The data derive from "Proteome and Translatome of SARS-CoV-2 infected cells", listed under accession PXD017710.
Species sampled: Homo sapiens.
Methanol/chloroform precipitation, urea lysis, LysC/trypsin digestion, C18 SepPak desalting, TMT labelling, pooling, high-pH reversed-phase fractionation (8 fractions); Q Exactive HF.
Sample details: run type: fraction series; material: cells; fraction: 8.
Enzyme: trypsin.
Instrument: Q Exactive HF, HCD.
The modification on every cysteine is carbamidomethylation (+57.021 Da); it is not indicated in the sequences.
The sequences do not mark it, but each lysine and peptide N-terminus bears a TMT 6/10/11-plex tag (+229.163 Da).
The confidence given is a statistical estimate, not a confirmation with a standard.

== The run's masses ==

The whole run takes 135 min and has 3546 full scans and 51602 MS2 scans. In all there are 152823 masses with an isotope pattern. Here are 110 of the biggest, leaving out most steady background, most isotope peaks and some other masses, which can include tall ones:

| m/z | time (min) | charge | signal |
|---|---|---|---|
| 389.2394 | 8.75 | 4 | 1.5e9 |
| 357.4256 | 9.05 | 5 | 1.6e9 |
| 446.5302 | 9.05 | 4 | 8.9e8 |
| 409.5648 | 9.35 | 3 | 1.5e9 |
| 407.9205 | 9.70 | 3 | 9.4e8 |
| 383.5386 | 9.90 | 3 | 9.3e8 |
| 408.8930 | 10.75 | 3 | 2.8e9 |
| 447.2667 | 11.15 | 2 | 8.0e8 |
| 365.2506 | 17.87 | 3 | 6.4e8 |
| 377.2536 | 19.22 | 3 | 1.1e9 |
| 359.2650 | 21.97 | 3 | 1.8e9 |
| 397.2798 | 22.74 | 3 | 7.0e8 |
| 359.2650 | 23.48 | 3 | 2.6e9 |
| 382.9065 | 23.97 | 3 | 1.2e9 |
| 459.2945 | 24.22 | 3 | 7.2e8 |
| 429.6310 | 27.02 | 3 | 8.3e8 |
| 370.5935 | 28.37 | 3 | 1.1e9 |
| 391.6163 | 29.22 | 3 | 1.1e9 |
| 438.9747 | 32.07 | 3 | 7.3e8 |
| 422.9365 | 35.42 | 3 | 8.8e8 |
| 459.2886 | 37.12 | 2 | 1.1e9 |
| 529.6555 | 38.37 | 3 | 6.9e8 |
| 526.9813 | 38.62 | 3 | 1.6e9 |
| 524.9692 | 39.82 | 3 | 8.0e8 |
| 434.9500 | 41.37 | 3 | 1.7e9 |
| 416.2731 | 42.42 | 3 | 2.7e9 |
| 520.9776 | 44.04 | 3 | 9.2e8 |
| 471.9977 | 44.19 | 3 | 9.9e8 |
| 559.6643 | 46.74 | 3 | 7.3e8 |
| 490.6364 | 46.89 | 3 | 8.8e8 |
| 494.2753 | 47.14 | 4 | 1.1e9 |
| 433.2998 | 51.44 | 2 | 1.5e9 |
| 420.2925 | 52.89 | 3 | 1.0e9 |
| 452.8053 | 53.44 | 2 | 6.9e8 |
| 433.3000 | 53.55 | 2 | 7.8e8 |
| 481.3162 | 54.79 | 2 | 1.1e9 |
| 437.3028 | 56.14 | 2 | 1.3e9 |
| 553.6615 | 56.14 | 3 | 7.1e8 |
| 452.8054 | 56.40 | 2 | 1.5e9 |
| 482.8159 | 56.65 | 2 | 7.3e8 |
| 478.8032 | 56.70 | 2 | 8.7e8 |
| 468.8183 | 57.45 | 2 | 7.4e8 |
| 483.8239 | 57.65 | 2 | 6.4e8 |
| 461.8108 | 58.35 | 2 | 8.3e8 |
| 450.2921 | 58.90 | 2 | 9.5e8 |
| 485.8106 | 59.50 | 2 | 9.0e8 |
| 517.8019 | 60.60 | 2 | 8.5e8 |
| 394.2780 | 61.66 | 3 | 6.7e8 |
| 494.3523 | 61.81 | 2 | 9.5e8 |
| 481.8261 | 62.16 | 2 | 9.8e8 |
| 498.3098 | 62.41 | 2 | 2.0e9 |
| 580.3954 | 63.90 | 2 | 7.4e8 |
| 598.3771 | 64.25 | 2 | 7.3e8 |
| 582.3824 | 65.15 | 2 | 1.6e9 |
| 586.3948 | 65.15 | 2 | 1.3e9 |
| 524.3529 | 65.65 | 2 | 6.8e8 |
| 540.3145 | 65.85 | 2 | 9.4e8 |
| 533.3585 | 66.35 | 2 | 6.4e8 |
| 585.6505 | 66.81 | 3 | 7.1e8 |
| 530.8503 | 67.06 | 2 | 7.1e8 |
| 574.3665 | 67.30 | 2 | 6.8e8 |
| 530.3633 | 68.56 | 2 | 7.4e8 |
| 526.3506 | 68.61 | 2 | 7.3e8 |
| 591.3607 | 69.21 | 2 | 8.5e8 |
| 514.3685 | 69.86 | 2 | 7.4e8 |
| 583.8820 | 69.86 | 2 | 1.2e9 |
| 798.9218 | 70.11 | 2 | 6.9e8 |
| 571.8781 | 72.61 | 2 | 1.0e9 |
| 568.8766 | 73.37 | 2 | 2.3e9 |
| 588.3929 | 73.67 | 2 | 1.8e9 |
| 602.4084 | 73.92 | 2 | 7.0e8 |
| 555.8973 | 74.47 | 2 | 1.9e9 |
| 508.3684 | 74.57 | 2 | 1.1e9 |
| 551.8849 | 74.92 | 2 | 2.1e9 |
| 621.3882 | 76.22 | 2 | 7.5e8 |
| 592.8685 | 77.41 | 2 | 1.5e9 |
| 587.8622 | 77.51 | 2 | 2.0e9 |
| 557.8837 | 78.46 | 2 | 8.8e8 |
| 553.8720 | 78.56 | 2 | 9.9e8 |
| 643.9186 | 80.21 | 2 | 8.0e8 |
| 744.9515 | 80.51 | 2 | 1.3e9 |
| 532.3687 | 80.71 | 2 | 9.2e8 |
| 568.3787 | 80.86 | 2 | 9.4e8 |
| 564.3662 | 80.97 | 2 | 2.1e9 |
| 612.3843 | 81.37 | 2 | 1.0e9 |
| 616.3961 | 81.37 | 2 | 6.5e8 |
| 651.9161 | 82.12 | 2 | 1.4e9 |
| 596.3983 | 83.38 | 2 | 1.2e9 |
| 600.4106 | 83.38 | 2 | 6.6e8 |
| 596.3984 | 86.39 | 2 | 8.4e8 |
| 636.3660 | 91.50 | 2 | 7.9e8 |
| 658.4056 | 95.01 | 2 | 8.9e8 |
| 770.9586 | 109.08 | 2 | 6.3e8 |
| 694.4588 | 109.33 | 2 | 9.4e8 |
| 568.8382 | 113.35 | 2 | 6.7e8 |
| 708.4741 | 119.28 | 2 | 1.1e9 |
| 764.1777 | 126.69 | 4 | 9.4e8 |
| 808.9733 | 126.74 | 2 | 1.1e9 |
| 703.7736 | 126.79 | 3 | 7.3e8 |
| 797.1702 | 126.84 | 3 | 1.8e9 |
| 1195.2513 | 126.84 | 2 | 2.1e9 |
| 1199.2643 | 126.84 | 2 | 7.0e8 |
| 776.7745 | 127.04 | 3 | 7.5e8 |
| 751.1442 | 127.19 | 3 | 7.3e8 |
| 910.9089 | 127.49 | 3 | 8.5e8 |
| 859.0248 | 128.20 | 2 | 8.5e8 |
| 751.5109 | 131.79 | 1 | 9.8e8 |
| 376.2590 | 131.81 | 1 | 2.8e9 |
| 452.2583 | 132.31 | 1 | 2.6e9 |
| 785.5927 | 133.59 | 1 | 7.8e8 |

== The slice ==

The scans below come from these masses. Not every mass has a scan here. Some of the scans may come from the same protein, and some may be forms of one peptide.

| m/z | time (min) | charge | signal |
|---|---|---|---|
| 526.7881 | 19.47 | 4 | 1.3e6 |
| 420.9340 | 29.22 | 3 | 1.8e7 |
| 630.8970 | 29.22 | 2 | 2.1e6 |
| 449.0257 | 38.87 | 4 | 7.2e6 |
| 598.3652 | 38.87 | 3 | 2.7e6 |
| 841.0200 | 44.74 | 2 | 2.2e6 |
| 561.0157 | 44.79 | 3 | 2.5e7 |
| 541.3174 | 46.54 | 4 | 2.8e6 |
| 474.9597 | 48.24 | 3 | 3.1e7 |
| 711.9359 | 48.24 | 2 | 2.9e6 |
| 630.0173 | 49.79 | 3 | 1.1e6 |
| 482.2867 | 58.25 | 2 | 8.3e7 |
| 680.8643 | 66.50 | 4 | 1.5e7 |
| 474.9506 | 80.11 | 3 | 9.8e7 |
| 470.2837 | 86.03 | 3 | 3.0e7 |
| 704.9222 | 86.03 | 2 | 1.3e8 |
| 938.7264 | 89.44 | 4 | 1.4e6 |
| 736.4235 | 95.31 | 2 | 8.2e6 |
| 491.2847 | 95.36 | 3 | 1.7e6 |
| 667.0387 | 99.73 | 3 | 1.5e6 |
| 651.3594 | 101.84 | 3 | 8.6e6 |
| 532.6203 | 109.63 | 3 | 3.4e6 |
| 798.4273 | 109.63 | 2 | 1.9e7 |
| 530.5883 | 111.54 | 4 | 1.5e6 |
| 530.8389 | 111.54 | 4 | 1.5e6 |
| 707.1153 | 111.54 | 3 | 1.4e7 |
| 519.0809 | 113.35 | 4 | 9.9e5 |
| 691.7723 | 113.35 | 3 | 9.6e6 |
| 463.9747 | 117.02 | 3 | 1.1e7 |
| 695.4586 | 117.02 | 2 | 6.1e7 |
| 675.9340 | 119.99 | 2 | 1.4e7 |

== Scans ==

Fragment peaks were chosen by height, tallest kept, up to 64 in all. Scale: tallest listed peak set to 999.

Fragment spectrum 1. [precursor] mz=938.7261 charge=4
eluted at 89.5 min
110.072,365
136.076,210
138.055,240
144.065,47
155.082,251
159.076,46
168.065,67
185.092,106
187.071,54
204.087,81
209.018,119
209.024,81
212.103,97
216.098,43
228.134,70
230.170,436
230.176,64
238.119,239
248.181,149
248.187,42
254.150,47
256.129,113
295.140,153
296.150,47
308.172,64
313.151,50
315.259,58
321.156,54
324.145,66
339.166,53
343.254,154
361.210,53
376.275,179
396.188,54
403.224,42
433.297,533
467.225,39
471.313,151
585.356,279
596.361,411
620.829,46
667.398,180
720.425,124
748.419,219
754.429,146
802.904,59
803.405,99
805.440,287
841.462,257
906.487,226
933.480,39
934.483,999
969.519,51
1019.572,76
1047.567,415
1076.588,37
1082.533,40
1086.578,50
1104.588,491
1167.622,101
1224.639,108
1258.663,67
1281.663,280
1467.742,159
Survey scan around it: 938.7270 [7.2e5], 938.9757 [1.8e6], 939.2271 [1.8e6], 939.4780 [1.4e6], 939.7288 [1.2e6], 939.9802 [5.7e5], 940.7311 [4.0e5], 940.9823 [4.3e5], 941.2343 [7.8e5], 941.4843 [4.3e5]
Peptide candidates:
* LQNYGELGPGTTGASSSGAGLHWGGPTQSSAYGK (prob. 99%)
Peak labels:
mz,ion
110.072,immonium H
136.076,immonium Y
155.082,int(GP)
159.076,int(GT)
187.071,int(GE)
212.103,int(GPG)
216.098,int(QS)
230.170,cleaved tag
238.119,int(PGT-H2O)
256.129,int(PGT)
296.150,int(HW-CO)
308.172,int(GLH)
313.151,int(GPGT)
315.259,a1
324.145,int(HW)
343.254,b1
376.275,y1
433.297,y2
471.313,b2
585.356,b3
596.361,y3
667.398,y4
720.425,a4
748.419,b4
754.429,y5
802.904,y13++
803.405,y13++ iso1
805.440,b5
841.462,y6
906.487,a6
934.483,b6
969.519,y7
1019.572,a7
1047.567,b7
1076.588,a8
1082.533,y20++
1086.578,b8-H2O
1104.588,b8
1167.622,y9
1224.639,y10
1258.663,b10
1281.663,y11
1467.742,y12

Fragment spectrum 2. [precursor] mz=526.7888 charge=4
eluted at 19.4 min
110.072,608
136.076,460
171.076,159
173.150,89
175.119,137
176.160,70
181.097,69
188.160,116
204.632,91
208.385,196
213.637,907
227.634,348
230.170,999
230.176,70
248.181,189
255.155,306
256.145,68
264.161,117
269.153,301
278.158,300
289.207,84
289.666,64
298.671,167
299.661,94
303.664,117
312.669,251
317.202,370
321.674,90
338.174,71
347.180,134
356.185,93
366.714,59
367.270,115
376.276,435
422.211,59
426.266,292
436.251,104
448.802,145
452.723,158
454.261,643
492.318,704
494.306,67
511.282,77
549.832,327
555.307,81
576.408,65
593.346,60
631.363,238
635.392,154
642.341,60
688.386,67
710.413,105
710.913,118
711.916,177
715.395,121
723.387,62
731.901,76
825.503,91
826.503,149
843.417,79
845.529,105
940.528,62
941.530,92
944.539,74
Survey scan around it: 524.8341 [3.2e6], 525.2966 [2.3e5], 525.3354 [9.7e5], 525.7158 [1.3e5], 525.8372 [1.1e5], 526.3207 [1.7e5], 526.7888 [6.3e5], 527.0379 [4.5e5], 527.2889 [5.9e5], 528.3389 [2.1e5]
Peptide candidates:
* SHTSSNYDSYKK (prob. 99%)
Peak labels:
mz,ion
110.072,immonium H
136.076,immonium Y
227.634,b2++
230.170,cleaved tag
269.153,b3-H2O++
278.158,b3++
289.207,a1
312.669,b4-H2O++
317.202,b1
321.674,b4++
356.185,b5-H2O++
367.270,y2++
376.276,y1
422.211,b6++
426.266,a2
436.251,b2-H2O
448.802,y3++
454.261,b2
492.318,y4++
549.832,y5++
555.307,b3
631.363,y6++
642.341,b4
688.386,y7++
723.387,y8-NH3++
731.901,y8++
843.417,b6

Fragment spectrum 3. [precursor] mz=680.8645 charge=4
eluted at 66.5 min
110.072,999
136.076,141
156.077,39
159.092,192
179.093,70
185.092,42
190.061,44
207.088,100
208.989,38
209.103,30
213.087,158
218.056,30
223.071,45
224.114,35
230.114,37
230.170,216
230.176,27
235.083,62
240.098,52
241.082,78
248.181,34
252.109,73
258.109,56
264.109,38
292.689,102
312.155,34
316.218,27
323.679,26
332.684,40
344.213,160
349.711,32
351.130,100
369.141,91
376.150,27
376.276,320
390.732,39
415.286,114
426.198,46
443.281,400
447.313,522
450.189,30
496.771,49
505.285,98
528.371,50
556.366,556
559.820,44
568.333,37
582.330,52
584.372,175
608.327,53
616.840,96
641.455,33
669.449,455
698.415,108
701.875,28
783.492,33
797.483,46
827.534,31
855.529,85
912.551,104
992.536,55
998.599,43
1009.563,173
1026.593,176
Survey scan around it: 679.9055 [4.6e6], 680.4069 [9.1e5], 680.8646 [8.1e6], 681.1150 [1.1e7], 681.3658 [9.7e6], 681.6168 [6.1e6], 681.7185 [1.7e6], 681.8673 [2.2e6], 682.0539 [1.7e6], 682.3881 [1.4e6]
Peptide candidates:
* NVIIWGNHS[Dehydrated]STQYPDVNHAK (prob. 75%)
* NVIIWGNHSS[Dehydrated]TQYPDVNHAK (prob. 10%)
These differ only in where the modification sits.
Peak labels (first sequence):
mz,ion
110.072,immonium H
136.076,immonium Y
159.092,immonium W
179.093,int(HS[Dehydrated]-CO)
185.092,int(PD-CO)
207.088,int(HS[Dehydrated])
209.103,int(HA)
213.087,int(PD)
224.114,int(NH-CO)
230.114,int(TQ)
230.170,cleaved tag
240.098,int(S[Dehydrated]ST-H2O)
252.109,int(NH)
258.109,int(S[Dehydrated]ST)
292.689,y3++
312.155,int(PDV)
316.218,a1
344.213,b1
349.711,y4++
376.150,int(YPD)
376.276,y1
390.732,y5-NH3++
415.286,a2
426.198,int(PDVN)
443.281,b2
447.313,y2
496.771,y7-NH3++
505.285,y7++
528.371,a3
556.366,b3
582.330,b8++
584.372,y3
608.327,b9-NH3++
616.840,b9++
641.455,a4
669.449,b4
698.415,y4
701.875,b11-H2O++
797.483,y5
827.534,a5
855.529,b5
912.551,b6
992.536,y7-NH3
998.599,a7
1009.563,y7
1026.593,b7

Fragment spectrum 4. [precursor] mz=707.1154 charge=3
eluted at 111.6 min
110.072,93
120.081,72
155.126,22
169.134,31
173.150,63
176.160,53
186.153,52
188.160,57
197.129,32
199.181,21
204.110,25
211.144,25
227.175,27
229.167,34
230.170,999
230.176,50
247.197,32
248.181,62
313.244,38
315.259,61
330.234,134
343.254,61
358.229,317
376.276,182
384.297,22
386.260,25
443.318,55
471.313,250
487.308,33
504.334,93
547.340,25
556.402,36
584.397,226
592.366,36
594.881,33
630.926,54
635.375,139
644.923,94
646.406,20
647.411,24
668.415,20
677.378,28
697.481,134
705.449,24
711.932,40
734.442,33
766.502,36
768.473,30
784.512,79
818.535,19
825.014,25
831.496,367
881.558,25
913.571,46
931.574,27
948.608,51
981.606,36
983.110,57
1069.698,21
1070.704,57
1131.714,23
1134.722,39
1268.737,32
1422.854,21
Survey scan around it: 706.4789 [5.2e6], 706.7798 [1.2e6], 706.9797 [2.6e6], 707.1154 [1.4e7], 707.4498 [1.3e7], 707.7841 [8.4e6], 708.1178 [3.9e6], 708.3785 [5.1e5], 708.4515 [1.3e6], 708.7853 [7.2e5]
Peptide candidates:
* QLLLSFKPVMQK (prob. 99%)
Peak labels:
mz,ion
120.081,immonium F
169.134,int(PV-CO)
197.129,int(PV)
199.181,int(LL-CO)
227.175,int(LL)
230.170,cleaved tag
330.234,a1
358.229,b1
376.276,y1
443.318,a2
471.313,b2
487.308,y2-NH3
504.334,y2
556.402,a3
584.397,b3
592.366,int(SFK)
594.881,y6++
635.375,y3
644.923,b7++
668.415,y7++
697.481,b4
705.449,int(LSFK)
711.932,y8++
734.442,y4
766.502,b5-H2O
768.473,y9++
784.512,b5
825.014,y10++
831.496,y5
881.558,y11++
913.571,b6-H2O
931.574,b6
1422.854,y8

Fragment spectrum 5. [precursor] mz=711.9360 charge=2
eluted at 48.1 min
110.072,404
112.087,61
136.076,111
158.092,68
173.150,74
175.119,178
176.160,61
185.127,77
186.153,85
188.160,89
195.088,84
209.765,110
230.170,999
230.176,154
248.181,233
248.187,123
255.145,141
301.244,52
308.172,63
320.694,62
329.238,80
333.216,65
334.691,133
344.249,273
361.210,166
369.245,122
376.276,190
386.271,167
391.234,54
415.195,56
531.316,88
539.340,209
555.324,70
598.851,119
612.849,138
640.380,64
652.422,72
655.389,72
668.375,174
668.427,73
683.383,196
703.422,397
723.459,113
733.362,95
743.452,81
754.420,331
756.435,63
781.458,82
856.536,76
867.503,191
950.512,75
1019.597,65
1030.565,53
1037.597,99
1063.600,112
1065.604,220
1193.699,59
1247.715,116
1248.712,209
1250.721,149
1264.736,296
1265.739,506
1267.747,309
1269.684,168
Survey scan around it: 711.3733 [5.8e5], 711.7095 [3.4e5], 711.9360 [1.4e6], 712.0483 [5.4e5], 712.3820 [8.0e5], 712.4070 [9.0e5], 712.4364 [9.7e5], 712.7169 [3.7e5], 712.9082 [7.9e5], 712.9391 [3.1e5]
Peptide candidates:
* RWQAIYK (prob. 99%)
Peak labels:
mz,ion
112.087,immonium R-NH3
136.076,immonium Y
230.170,cleaved tag
376.276,y1
386.271,b1
539.340,y2
555.324,b2-NH3
652.422,y3
683.383,b3-NH3
703.422,p-NH3++
723.459,y4
754.420,b4-NH3
867.503,b5-NH3
1030.565,b6-NH3
1037.597,y6
Likely co-fragmented peptide: MLGHLVSNAPR, 2+, precursor 712.41. Ions: y1 175.119, b3 531.316, b4 668.375, y7 756.435, b5 781.458, y9 950.512, y10 1063.600

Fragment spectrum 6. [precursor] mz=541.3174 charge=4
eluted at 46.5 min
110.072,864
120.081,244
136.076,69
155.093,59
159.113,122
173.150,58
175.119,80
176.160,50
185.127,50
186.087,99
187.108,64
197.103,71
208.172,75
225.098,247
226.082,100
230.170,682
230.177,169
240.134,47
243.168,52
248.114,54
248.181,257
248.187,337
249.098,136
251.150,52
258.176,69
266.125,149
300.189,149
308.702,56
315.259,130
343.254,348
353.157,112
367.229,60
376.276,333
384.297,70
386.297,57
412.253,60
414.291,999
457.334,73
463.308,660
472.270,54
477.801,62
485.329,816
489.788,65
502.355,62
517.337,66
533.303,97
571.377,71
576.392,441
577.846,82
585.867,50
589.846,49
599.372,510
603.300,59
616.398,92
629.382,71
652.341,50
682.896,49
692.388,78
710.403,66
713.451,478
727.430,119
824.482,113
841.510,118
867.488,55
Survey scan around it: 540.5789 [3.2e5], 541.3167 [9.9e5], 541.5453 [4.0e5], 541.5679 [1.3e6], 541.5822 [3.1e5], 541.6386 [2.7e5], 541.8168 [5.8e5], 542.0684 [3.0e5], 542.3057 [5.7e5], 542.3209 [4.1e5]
Peptide candidates:
* IAANQASVISHQHLSK (prob. 99%)
Peak labels:
mz,ion
110.072,immonium H
159.113,int(SV-CO)
186.087,int(AN)
187.108,int(SV)
197.103,int(SH-CO)
225.098,int(SH)
230.170,cleaved tag
251.150,int(HL)
266.125,int(HQ)
300.189,int(SVI)
315.259,a1
343.254,b1
353.157,int(SHQ)
376.276,y1
386.297,a2
412.253,y5-H2O++
414.291,b2
457.334,a3
463.308,y2
485.329,b3
489.788,y6++
533.303,y7++
571.377,a4
576.392,y3
589.846,y8++
599.372,b4
682.896,y10++
710.403,b5-NH3
713.451,y4
727.430,b5
824.482,y5-NH3
841.510,y5
867.488,b7-H2O

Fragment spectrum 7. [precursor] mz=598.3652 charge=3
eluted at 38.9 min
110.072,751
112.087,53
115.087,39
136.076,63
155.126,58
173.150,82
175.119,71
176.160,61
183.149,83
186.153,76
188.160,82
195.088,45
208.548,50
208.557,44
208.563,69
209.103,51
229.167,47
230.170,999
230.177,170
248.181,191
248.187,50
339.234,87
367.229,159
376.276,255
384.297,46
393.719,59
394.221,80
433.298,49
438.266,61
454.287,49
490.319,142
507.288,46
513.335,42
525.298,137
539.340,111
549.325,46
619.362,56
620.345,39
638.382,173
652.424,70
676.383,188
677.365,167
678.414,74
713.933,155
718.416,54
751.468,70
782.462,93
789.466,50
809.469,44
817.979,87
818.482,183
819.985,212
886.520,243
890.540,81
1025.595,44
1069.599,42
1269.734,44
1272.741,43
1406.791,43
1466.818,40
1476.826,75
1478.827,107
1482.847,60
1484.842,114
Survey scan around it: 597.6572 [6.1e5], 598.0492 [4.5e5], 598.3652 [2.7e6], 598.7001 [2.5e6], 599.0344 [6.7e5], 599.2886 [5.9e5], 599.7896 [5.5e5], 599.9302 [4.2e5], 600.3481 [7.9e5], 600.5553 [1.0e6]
Peptide candidates:
* HASLIRPLGEGGK (prob. 99%)
Peak labels:
mz,ion
110.072,immonium H
112.087,immonium R-NH3
230.170,cleaved tag
339.234,a1
367.229,b1
376.276,y1
433.298,y2
438.266,b2
454.287,b6++
490.319,y3
507.288,b3-H2O
525.298,b3
619.362,y4
638.382,b4
676.383,y5
678.414,y11++
713.933,y12++
751.468,b5
789.466,y6
886.520,y7
890.540,b6-NH3
1025.595,y8-NH3

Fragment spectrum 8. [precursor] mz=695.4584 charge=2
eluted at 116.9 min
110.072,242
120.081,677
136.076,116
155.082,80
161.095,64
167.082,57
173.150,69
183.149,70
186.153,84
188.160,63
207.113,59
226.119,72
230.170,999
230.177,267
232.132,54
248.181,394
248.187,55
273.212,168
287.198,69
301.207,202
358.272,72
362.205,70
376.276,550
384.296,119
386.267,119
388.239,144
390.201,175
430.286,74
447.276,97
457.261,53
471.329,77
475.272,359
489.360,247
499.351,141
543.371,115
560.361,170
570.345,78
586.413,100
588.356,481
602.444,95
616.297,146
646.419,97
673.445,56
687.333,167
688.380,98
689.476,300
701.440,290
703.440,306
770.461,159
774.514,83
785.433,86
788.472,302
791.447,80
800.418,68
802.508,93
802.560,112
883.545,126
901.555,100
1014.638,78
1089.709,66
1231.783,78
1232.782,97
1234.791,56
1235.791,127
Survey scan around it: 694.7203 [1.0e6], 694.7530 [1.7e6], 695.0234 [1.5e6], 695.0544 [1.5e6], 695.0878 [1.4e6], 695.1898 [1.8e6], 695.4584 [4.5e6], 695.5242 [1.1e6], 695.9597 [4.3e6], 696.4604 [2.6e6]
Peptide candidates:
* ASSLISLLK (prob. 99%)
Peak labels:
mz,ion
230.170,cleaved tag
273.212,a1
301.207,b1
376.276,y1
388.239,b2
447.276,a3
457.261,b3-H2O
475.272,b3
489.360,y2
560.361,a4
570.345,b4-H2O
588.356,b4
602.444,y3
673.445,a5
689.476,y4
701.440,b5
770.461,b6-H2O
788.472,b6
802.560,y5
883.545,b7-H2O
901.555,b7
1014.638,b8
1089.709,y8

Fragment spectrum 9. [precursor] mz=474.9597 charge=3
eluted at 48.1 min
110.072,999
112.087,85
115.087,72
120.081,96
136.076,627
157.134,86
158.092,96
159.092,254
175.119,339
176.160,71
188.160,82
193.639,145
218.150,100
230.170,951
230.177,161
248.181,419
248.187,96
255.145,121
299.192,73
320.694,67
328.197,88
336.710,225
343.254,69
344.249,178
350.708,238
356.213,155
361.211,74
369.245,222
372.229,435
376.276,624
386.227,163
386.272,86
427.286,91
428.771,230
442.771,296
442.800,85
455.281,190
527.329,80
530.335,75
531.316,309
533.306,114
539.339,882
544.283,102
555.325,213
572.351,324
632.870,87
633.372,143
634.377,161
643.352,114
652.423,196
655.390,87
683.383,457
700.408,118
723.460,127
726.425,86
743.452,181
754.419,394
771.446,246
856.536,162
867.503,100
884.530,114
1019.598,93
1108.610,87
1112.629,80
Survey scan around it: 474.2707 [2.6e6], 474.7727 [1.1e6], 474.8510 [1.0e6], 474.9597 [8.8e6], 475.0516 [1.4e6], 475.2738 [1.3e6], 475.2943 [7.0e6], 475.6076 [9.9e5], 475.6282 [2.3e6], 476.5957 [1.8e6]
The same neutral mass as scan 5, in a different charge state and at about the same time. Shared peaks include scan 5's b1, y1, y2, y3 and y4.
Peptide candidates:
* RWQAIYK (prob. 99%)
Peak labels:
mz,ion
112.087,immonium R-NH3
136.076,immonium Y
159.092,immonium W
193.639,b1++
230.170,cleaved tag
350.708,b3++
376.276,y1
386.227,b4++
386.272,b1
442.771,b5++
539.339,y2
555.325,b2-NH3
572.351,b2
652.423,y3
683.383,b3-NH3
700.408,b3
723.460,y4
743.452,a4
754.419,b4-NH3
771.446,b4
856.536,a5
867.503,b5-NH3
884.530,b5

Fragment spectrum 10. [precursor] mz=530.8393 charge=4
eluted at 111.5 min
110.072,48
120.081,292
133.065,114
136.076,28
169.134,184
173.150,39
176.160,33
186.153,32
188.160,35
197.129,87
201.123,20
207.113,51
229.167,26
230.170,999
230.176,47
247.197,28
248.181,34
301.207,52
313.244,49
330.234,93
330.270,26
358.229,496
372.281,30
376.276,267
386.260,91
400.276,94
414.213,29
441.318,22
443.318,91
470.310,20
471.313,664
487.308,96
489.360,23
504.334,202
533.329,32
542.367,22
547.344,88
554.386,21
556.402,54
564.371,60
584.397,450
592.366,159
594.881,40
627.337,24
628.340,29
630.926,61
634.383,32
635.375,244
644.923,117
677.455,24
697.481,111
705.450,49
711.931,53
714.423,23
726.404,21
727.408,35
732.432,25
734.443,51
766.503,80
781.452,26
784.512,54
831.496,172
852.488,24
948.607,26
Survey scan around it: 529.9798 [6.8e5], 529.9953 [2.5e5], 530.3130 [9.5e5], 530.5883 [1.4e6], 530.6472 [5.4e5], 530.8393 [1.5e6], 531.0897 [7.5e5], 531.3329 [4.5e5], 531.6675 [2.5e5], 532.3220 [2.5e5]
Peptide candidates:
* QLLLSFKPVMQK with an M+1 precursor (prob. 99%)
Peak labels:
mz,ion
120.081,immonium F
169.134,int(PV-CO)
197.129,int(PV)
201.123,int(LS)
230.170,cleaved tag
330.234,a1
358.229,b1
376.276,y1
443.318,a2
471.313,b2
487.308,y2-NH3
504.334,y2
554.386,int(KPV)
556.402,a3
584.397,b3
592.366,int(SFK)
594.881,y6++
635.375,y3
644.923,b7++
697.481,b4
705.450,int(LSFK)
711.931,y8++
734.443,y4
766.503,b5-H2O
784.512,b5
831.496,y5

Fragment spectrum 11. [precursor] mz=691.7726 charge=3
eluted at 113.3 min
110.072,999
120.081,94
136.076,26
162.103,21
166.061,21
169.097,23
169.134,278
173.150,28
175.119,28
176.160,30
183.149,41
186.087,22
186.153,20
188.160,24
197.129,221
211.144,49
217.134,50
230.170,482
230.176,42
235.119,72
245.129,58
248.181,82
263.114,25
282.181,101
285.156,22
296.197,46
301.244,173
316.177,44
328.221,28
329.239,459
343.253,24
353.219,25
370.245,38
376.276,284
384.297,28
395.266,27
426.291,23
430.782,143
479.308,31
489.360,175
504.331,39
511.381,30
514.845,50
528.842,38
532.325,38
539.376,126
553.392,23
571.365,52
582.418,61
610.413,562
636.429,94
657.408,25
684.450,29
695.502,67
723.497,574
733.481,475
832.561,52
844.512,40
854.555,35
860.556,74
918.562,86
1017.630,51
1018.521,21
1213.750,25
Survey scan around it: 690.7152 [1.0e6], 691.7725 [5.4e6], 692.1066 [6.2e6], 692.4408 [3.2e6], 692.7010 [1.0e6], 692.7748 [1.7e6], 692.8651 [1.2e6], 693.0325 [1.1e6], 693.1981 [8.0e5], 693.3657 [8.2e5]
Peptide candidates:
* VPLALHPVVGQPFLK (prob. 99%)
Peak labels:
mz,ion
110.072,immonium H
120.081,immonium F
169.134,int(PV-CO)
183.149,int(PL-CO)
186.087,int(GQ)
197.129,int(PV)
211.144,int(PL)
217.134,int(PF-CO)
230.170,cleaved tag
235.119,int(HP)
245.129,int(PF)
282.181,int(PLA)
285.156,int(VGQ)
296.197,int(PVV)
301.244,a1
329.239,b1
353.219,int(PVVG)
376.276,y1
395.266,int(PLAL)
426.291,b2
430.782,b6++
479.308,b7++
489.360,y2
511.381,a3
528.842,b8++
532.325,int(PLALH)
539.376,b3
582.418,a4
610.413,b4
636.429,y3
695.502,a5
723.497,b5
733.481,y4
832.561,a6
844.512,y5-NH3
860.556,b6
918.562,y6
1017.630,y7
1213.750,y9

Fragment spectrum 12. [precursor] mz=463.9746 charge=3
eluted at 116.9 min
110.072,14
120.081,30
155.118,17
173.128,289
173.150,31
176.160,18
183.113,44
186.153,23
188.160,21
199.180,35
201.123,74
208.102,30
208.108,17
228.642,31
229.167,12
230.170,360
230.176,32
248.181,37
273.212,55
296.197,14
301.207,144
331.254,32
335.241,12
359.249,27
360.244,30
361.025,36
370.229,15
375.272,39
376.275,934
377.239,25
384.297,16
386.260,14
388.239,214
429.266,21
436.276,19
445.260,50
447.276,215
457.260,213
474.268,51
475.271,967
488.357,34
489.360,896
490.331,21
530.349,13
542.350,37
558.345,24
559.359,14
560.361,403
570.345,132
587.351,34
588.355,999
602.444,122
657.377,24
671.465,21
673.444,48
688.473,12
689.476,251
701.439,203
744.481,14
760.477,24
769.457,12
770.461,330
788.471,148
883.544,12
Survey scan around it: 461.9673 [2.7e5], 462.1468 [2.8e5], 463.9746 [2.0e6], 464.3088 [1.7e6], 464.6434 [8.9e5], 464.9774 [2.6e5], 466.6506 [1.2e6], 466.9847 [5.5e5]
Same neutral mass as scan 8, in a different charge state and at about the same time. Recurring here: scan 8's b3, b4, b5, b6, y1, y2, y3 and y4.
Peptide candidates:
* ASSLISLLK (prob. 99%)
Peak labels:
mz,ion
173.128,int(SL-CO)
183.113,int(SL-H2O)
201.123,int(SL)
230.170,cleaved tag
273.212,a1
301.207,b1
359.249,y1-NH3
360.244,a2
370.229,b2-H2O
376.275,y1
388.239,b2
447.276,a3
457.260,b3-H2O
475.271,b3
489.360,y2
560.361,a4
570.345,b4-H2O
588.355,b4
602.444,y3
671.465,y4-H2O
673.444,a5
689.476,y4
701.439,b5
760.477,a6
770.461,b6-H2O
788.471,b6
883.544,b7-H2O

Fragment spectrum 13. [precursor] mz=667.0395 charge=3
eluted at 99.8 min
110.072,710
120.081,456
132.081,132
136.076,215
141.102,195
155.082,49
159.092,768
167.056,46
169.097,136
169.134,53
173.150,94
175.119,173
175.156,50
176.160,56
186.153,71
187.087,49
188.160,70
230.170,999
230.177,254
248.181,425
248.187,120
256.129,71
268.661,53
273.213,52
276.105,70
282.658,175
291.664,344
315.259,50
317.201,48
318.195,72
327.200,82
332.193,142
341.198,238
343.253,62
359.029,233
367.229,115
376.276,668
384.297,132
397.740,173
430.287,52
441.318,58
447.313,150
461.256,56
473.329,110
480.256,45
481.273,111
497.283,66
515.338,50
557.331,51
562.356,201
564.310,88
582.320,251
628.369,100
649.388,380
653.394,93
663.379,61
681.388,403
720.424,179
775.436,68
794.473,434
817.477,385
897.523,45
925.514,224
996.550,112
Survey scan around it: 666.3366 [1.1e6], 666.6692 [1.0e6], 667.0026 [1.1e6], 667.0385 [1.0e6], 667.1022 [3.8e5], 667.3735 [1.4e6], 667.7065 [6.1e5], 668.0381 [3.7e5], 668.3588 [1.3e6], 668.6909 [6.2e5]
Peptide candidates:
* HNTVLMAWPASWK (prob. 99%)
Peak labels:
mz,ion
110.072,immonium H
141.102,int(PA-CO)
159.092,immonium W
169.097,int(PA)
230.170,cleaved tag
256.129,int(PAS)
282.658,b3-H2O++
291.664,b3++
332.193,b4-H2O++
341.198,b4++
367.229,b1
376.276,y1
397.740,b5++
481.273,b2
562.356,y2
564.310,b3-H2O
582.320,b3
649.388,y3
653.394,a4
663.379,b4-H2O
681.388,b4
720.424,y4
794.473,b5
817.477,y5
897.523,a6
925.514,b6
996.550,b7

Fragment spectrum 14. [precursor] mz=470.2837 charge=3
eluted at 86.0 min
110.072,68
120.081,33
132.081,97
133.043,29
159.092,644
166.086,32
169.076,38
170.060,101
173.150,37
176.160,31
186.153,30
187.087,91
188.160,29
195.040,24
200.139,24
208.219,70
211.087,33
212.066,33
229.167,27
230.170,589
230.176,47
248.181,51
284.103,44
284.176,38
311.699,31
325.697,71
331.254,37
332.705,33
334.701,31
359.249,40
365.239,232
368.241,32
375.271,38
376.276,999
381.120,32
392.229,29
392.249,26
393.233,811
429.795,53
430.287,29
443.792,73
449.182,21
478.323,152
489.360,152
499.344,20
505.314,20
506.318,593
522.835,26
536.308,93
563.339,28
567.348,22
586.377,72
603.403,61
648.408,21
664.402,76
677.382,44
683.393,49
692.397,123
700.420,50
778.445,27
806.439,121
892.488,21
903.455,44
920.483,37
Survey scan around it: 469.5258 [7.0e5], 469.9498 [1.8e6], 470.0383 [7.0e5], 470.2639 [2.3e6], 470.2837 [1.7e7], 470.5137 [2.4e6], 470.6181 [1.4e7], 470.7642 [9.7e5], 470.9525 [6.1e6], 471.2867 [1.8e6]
Peptide candidates:
* YLWNNIK (prob. 99%)
Peak labels:
mz,ion
159.092,immonium W
230.170,cleaved tag
359.249,y1-NH3
365.239,a1
376.276,y1
393.233,b1
478.323,a2
489.360,y2
506.318,b2
586.377,y3-NH3
603.403,y3
664.402,a3
692.397,b3
700.420,y4-NH3
778.445,a4
806.439,b4
892.488,a5
903.455,b5-NH3
920.483,b5

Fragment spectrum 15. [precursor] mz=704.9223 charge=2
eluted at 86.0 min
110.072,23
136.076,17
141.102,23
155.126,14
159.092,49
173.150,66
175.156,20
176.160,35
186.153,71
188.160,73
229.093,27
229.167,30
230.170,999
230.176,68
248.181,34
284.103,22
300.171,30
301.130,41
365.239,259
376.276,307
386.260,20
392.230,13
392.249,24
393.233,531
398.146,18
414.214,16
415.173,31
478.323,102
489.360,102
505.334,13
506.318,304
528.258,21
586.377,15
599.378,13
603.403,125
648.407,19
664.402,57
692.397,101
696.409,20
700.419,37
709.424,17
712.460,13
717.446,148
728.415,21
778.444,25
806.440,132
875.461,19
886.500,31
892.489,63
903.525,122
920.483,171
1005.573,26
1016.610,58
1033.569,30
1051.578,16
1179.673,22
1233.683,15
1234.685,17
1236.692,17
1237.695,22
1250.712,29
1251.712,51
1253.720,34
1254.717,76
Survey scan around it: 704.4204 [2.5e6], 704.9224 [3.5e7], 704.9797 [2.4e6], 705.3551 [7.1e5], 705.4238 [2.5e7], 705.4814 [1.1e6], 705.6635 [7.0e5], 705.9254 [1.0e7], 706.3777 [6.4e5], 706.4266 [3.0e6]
Same neutral mass as scan 14, at another charge and at about the same time. The peaks in common include scan 14's b1, b2, b3, b4, b5, y1, y2 and y3.
Peptide candidates:
* YLWNNIK (prob. 99%)
Peak labels:
mz,ion
136.076,immonium Y
159.092,immonium W
229.093,int(NN)
230.170,cleaved tag
300.171,int(LW)
301.130,int(WN)
365.239,a1
376.276,y1
393.233,b1
414.214,int(LWN)
415.173,int(WNN)
478.323,a2
489.360,y2
506.318,b2
528.258,int(LWNN)
586.377,y3-NH3
603.403,y3
664.402,a3
692.397,b3
696.409,p-NH3++
700.419,y4-NH3
717.446,y4
778.444,a4
806.440,b4
886.500,y5-NH3
892.489,a5
903.525,y5
920.483,b5
1005.573,a6
1016.610,y6
1033.569,b6

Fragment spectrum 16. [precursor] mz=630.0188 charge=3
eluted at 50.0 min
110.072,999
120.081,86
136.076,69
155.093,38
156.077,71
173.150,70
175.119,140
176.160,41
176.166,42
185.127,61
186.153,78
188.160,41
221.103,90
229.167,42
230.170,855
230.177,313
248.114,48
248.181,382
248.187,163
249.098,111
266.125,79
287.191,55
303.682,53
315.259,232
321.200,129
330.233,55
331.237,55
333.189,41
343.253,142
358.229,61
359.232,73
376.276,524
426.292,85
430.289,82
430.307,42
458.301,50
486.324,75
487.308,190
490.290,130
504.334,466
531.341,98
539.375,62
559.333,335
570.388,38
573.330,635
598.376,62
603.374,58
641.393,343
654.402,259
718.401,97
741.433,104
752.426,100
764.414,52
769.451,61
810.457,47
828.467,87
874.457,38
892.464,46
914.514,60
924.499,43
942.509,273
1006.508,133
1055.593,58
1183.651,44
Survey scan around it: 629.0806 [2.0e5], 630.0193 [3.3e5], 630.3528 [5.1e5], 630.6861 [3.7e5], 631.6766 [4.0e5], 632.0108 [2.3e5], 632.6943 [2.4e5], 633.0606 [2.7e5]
Peptide candidates:
* IM[Oxidation]LDSSNLQHQK (prob. 99%)
Peak labels:
mz,ion
110.072,immonium H
230.170,cleaved tag
315.259,a1
321.200,y3++
343.253,b1
376.276,y1
426.292,b2-CH4SO
486.324,y2-H2O
487.308,y2-NH3
490.290,b2
504.334,y2
539.375,b3-CH4SO
603.374,b3
641.393,y3
654.402,b4-CH4SO
718.401,b4
741.433,b5-CH4SO
752.426,y4-NH3
769.451,y4
828.467,b6-CH4SO
874.457,b6-H2O
892.464,b6
942.509,b7-CH4SO
1006.508,b7
1055.593,b8-CH4SO
1183.651,b9-CH4SO

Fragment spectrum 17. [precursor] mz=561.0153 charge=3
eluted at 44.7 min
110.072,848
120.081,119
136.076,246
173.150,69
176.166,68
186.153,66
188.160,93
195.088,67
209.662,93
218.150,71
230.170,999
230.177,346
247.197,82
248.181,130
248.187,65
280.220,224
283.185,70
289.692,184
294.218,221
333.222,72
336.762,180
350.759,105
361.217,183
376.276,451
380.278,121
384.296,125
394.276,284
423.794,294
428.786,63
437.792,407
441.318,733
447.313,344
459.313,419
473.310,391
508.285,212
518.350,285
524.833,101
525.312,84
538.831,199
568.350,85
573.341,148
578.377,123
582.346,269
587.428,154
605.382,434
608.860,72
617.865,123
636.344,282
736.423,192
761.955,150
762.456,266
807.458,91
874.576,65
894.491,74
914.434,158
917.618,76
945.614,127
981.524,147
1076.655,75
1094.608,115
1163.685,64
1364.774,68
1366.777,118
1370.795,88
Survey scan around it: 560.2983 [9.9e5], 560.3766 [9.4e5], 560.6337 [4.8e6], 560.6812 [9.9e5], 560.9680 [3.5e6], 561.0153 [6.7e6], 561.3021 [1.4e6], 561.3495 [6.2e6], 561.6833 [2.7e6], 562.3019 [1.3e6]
Peptide candidates:
* KLSSAMSAAK (prob. 99%)
Peak labels:
mz,ion
230.170,cleaved tag
294.218,b1++
350.759,b2++
376.276,y1
394.276,b3++
428.786,b4-H2O++
437.792,b4++
447.313,y2
473.310,b5++
518.350,y3
538.831,b6++
573.341,b7-H2O++
582.346,b7++
587.428,b1
605.382,y4
608.860,b8-H2O++
617.865,b8++
736.423,y5
807.458,y6
874.576,b4
894.491,y7
917.618,a5
945.614,b5
981.524,y8
1076.655,b6
1094.608,y9
1163.685,b7

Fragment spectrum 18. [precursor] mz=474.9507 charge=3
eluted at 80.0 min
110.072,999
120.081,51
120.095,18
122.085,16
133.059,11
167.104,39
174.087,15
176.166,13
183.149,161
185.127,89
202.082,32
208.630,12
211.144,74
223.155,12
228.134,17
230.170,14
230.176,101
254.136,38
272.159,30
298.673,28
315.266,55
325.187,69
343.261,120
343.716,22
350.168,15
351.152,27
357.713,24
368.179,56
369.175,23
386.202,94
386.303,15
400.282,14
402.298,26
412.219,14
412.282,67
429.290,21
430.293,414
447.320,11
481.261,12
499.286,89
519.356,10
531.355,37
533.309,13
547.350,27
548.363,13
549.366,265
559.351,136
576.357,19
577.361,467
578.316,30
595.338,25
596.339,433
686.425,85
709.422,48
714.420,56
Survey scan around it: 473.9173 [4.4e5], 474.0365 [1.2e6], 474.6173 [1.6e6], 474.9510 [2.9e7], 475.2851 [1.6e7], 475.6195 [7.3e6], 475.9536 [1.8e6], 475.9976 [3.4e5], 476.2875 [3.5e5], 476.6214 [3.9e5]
Peptide candidates: unidentified

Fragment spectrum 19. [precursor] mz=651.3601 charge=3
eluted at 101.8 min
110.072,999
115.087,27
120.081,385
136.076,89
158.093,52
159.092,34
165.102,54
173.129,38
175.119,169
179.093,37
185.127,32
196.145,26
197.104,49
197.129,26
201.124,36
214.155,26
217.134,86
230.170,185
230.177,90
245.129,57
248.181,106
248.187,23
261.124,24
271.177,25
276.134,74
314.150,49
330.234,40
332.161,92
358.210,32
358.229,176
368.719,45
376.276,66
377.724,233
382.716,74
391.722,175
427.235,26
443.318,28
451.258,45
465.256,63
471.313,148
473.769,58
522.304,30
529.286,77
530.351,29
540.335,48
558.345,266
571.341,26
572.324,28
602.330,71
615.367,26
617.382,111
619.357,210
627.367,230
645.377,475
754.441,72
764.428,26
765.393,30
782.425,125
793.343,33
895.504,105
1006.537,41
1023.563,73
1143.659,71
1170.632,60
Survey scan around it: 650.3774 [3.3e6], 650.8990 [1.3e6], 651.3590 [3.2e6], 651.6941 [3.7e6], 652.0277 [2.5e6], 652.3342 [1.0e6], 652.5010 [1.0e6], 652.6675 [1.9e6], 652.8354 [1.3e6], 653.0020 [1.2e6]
Peptide candidates:
* QLSSHFQIYPFSLR (prob. 99%)
Peak labels:
mz,ion
110.072,immonium H
120.081,immonium F
136.076,immonium Y
158.093,y1-NH3
173.129,int(LS-CO)
175.119,y1
201.124,int(LS)
217.134,int(PF-CO)
230.170,cleaved tag
245.129,int(PF)
261.124,int(YP)
271.177,y2-NH3
276.134,int(FQ)
314.150,int(PFS-H2O)
330.234,a1
332.161,int(PFS)
358.210,y3-NH3
358.229,b1
382.716,b5-H2O++
391.722,b5++
443.318,a2
465.256,b6++
471.313,b2
522.304,y4
529.286,b7++
530.351,a3
540.335,b3-H2O
558.345,b3
602.330,y5-NH3
617.382,a4
619.357,y5
627.367,b4-H2O
645.377,b4
764.428,b5-H2O
765.393,y6-NH3
895.504,y7
1006.537,y8-NH3
1023.563,y8

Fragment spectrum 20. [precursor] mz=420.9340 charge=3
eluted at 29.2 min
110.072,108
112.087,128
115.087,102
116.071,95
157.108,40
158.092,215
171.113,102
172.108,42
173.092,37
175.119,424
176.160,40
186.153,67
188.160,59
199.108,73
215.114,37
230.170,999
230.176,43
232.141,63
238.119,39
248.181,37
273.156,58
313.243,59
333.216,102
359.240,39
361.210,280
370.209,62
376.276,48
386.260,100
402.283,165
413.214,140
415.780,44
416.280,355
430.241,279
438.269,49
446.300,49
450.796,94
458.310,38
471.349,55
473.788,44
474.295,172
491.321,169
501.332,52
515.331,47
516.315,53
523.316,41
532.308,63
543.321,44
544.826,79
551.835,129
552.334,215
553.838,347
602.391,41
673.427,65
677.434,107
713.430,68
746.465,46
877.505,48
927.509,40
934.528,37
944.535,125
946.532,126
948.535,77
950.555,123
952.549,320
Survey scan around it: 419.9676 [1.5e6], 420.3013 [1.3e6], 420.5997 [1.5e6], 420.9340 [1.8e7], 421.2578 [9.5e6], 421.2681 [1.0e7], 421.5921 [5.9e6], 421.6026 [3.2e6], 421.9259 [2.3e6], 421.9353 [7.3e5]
Peptide candidates:
* MLKPTGR (prob. 99%)
Peak labels:
mz,ion
112.087,immonium R-NH3
157.108,y1-H2O
158.092,y1-NH3
175.119,y1
215.114,y2-NH3
230.170,cleaved tag
232.141,y2
333.216,a1
361.210,b1
413.214,y4-NH3
416.280,b3++
430.241,y4
446.300,a2
450.796,y6++
474.295,b2
515.331,b5++

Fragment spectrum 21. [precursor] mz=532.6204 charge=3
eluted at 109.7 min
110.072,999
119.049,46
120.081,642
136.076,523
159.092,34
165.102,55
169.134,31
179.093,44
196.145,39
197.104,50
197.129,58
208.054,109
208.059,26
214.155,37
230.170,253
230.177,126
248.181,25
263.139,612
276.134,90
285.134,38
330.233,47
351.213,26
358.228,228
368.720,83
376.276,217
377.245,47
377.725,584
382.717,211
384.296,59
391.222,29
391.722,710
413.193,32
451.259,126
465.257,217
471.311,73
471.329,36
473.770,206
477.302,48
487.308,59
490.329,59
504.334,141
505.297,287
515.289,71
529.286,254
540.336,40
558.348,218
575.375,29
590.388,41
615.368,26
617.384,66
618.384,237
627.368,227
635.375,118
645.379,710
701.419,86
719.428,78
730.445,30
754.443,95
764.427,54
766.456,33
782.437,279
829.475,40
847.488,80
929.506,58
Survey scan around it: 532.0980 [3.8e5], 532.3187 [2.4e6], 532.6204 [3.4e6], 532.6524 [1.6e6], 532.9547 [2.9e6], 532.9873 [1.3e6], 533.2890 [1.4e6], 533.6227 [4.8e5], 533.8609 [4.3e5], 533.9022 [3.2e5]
Against scan 19, this peptide measures about 356.22 Da lighter. Recurring here: scan 19's b1, b2, b3, b4, b5++, b6++ and b7++. Moved by the same mass: scan 19's y5 to 263.139 (y2 here).
Peptide candidates:
* QLSSHFQIYPF (prob. 99%)
Peak labels:
mz,ion
110.072,immonium H
120.081,immonium F
136.076,immonium Y
230.170,cleaved tag
263.139,y2
276.134,int(FQ)
285.134,int(HF)
330.233,a1
358.228,b1
382.717,b5-H2O++
391.722,b5++
413.193,int(HFQ)
465.257,b6++
471.311,b2
529.286,b7++
540.336,b3-H2O
558.348,b3
617.384,a4
627.368,b4-H2O
645.379,b4
754.443,a5
764.427,b5-H2O
782.437,b5
929.506,b6

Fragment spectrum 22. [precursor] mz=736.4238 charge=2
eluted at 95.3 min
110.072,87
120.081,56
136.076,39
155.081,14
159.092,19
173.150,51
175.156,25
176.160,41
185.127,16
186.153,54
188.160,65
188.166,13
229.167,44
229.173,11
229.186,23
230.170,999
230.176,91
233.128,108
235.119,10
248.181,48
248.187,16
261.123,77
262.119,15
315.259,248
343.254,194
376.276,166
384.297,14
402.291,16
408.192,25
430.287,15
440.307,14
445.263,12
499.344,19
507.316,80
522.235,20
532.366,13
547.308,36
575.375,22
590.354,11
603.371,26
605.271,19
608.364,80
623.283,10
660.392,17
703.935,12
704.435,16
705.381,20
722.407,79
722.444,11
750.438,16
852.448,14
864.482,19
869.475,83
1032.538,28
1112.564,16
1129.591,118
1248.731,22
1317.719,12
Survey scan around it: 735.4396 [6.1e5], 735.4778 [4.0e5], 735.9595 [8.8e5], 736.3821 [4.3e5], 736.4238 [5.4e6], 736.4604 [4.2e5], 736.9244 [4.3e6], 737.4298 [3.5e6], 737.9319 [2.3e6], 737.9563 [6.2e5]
Peptide candidates:
* LPYFNTMK (prob. 99%)
Peak labels:
mz,ion
120.081,immonium F
136.076,immonium Y
230.170,cleaved tag
315.259,a1
343.254,b1
376.276,y1
408.192,int(PYF)
440.307,b2
507.316,y2
522.235,int(PYFN)
575.375,a3
590.354,y3-H2O
603.371,b3
608.364,y3
623.283,int(PYFNT)
705.381,y4-NH3
722.407,y4
722.444,a4
750.438,b4
852.448,y5-NH3
864.482,b5
869.475,y5
1032.538,y6
1112.564,y7-NH3
1129.591,y7

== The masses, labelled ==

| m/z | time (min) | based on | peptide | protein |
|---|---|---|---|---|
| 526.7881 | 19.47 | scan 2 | SHTSSNYDSYKK | CDK12 |
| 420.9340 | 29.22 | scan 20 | MLKPTGR | DIS3 |
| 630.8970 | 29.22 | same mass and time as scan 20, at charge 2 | MLKPTGR | DIS3 |
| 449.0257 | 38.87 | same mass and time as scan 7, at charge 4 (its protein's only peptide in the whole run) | HASLIRPLGEGGK | COG5 (rests on one peptide) |
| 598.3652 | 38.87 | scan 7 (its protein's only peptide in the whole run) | HASLIRPLGEGGK | COG5 (rests on one peptide) |
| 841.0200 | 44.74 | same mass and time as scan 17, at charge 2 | KLSSAMSAAK | MDH1 |
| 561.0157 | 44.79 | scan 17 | KLSSAMSAAK | MDH1 |
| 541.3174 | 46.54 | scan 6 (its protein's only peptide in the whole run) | IAANQASVISHQHLSK | HNF4G (rests on one peptide) |
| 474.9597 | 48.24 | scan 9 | RWQAIYK | CAPNS1 |
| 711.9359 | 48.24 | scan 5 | RWQAIYK | CAPNS1 |
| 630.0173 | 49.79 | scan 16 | IM[Oxidation]LDSSNLQHQK | DIS3 |
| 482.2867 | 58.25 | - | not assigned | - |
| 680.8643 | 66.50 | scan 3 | NVIIWGNHS[Dehydrated]STQYPDVNHAK (site uncertain) | MDH1 |
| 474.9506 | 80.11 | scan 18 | not assigned | - |
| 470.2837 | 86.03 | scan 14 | YLWNNIK | CAPNS1 (or a close relative) |
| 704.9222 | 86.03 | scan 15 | YLWNNIK | CAPNS1 (or a close relative) |
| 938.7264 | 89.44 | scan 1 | LQNYGELGPGTTGASSSGAGLHWGGPTQSSAYGK | CDK12 |
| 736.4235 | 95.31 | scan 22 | LPYFNTMK | CDK12 (or a close relative) |
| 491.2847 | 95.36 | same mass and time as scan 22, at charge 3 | LPYFNTMK | CDK12 (or a close relative) |
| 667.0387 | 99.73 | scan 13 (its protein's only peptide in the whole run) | HNTVLMAWPASWK | SLC12A7 (rests on one peptide) |
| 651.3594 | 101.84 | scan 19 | QLSSHFQIYPFSLR | SELENOI |
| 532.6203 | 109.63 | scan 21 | QLSSHFQIYPF | SELENOI |
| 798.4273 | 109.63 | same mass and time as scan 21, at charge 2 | QLSSHFQIYPF | SELENOI |
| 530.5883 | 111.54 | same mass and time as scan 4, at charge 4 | QLLLSFKPVMQK | EIF4G2 |
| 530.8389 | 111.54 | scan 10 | QLLLSFKPVMQK with an M+1 precursor | EIF4G2 |
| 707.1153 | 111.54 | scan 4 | QLLLSFKPVMQK | EIF4G2 |
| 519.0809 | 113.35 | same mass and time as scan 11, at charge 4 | VPLALHPVVGQPFLK | CDK12 |
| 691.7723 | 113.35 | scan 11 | VPLALHPVVGQPFLK | CDK12 |
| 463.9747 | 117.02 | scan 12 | ASSLISLLK | EIF4G2 |
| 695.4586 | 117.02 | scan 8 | ASSLISLLK | EIF4G2 |
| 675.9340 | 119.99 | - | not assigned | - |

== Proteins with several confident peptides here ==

- Scans 1, 2, 11 and 22: 4 peptides of Cyclin-dependent kinase 12 (CDK12, Q9NYV4). These scans cover residues 253-264, 966-973, 1408-1422 and 1437-1470 of its 1490 residues. 1 of the peptides could also come from a close relative.
- Scans 3 and 17: 2 peptides of Malate dehydrogenase, cytoplasmic (MDH1, P40925). These scans cover residues 180-199 and 239-248 of its 334 residues.
- Scans 4, 8, 10 and 12: 2 peptides of Eukaryotic translation initiation factor 4 gamma 2 (EIF4G2, P78344). These scans cover residues 600-608 and 807-818 of its 907 residues.
- Scans 5, 9, 14 and 15: 2 peptides of Calpain small subunit 1 (CAPNS1, P04632). These scans cover residues 166-179 of its 268 residues. 1 of the peptides could also come from a close relative.
- Scans 16 and 20: 2 peptides of Exosome complex exonuclease RRP44 (DIS3, Q9Y2L1). These scans cover residues 338-344 and 911-922 of its 958 residues.
- Scans 19 and 21: 2 peptides of Ethanolaminephosphotransferase 1 (SELENOI, Q9C0D9). These scans cover residues 368-381 of its 397 residues.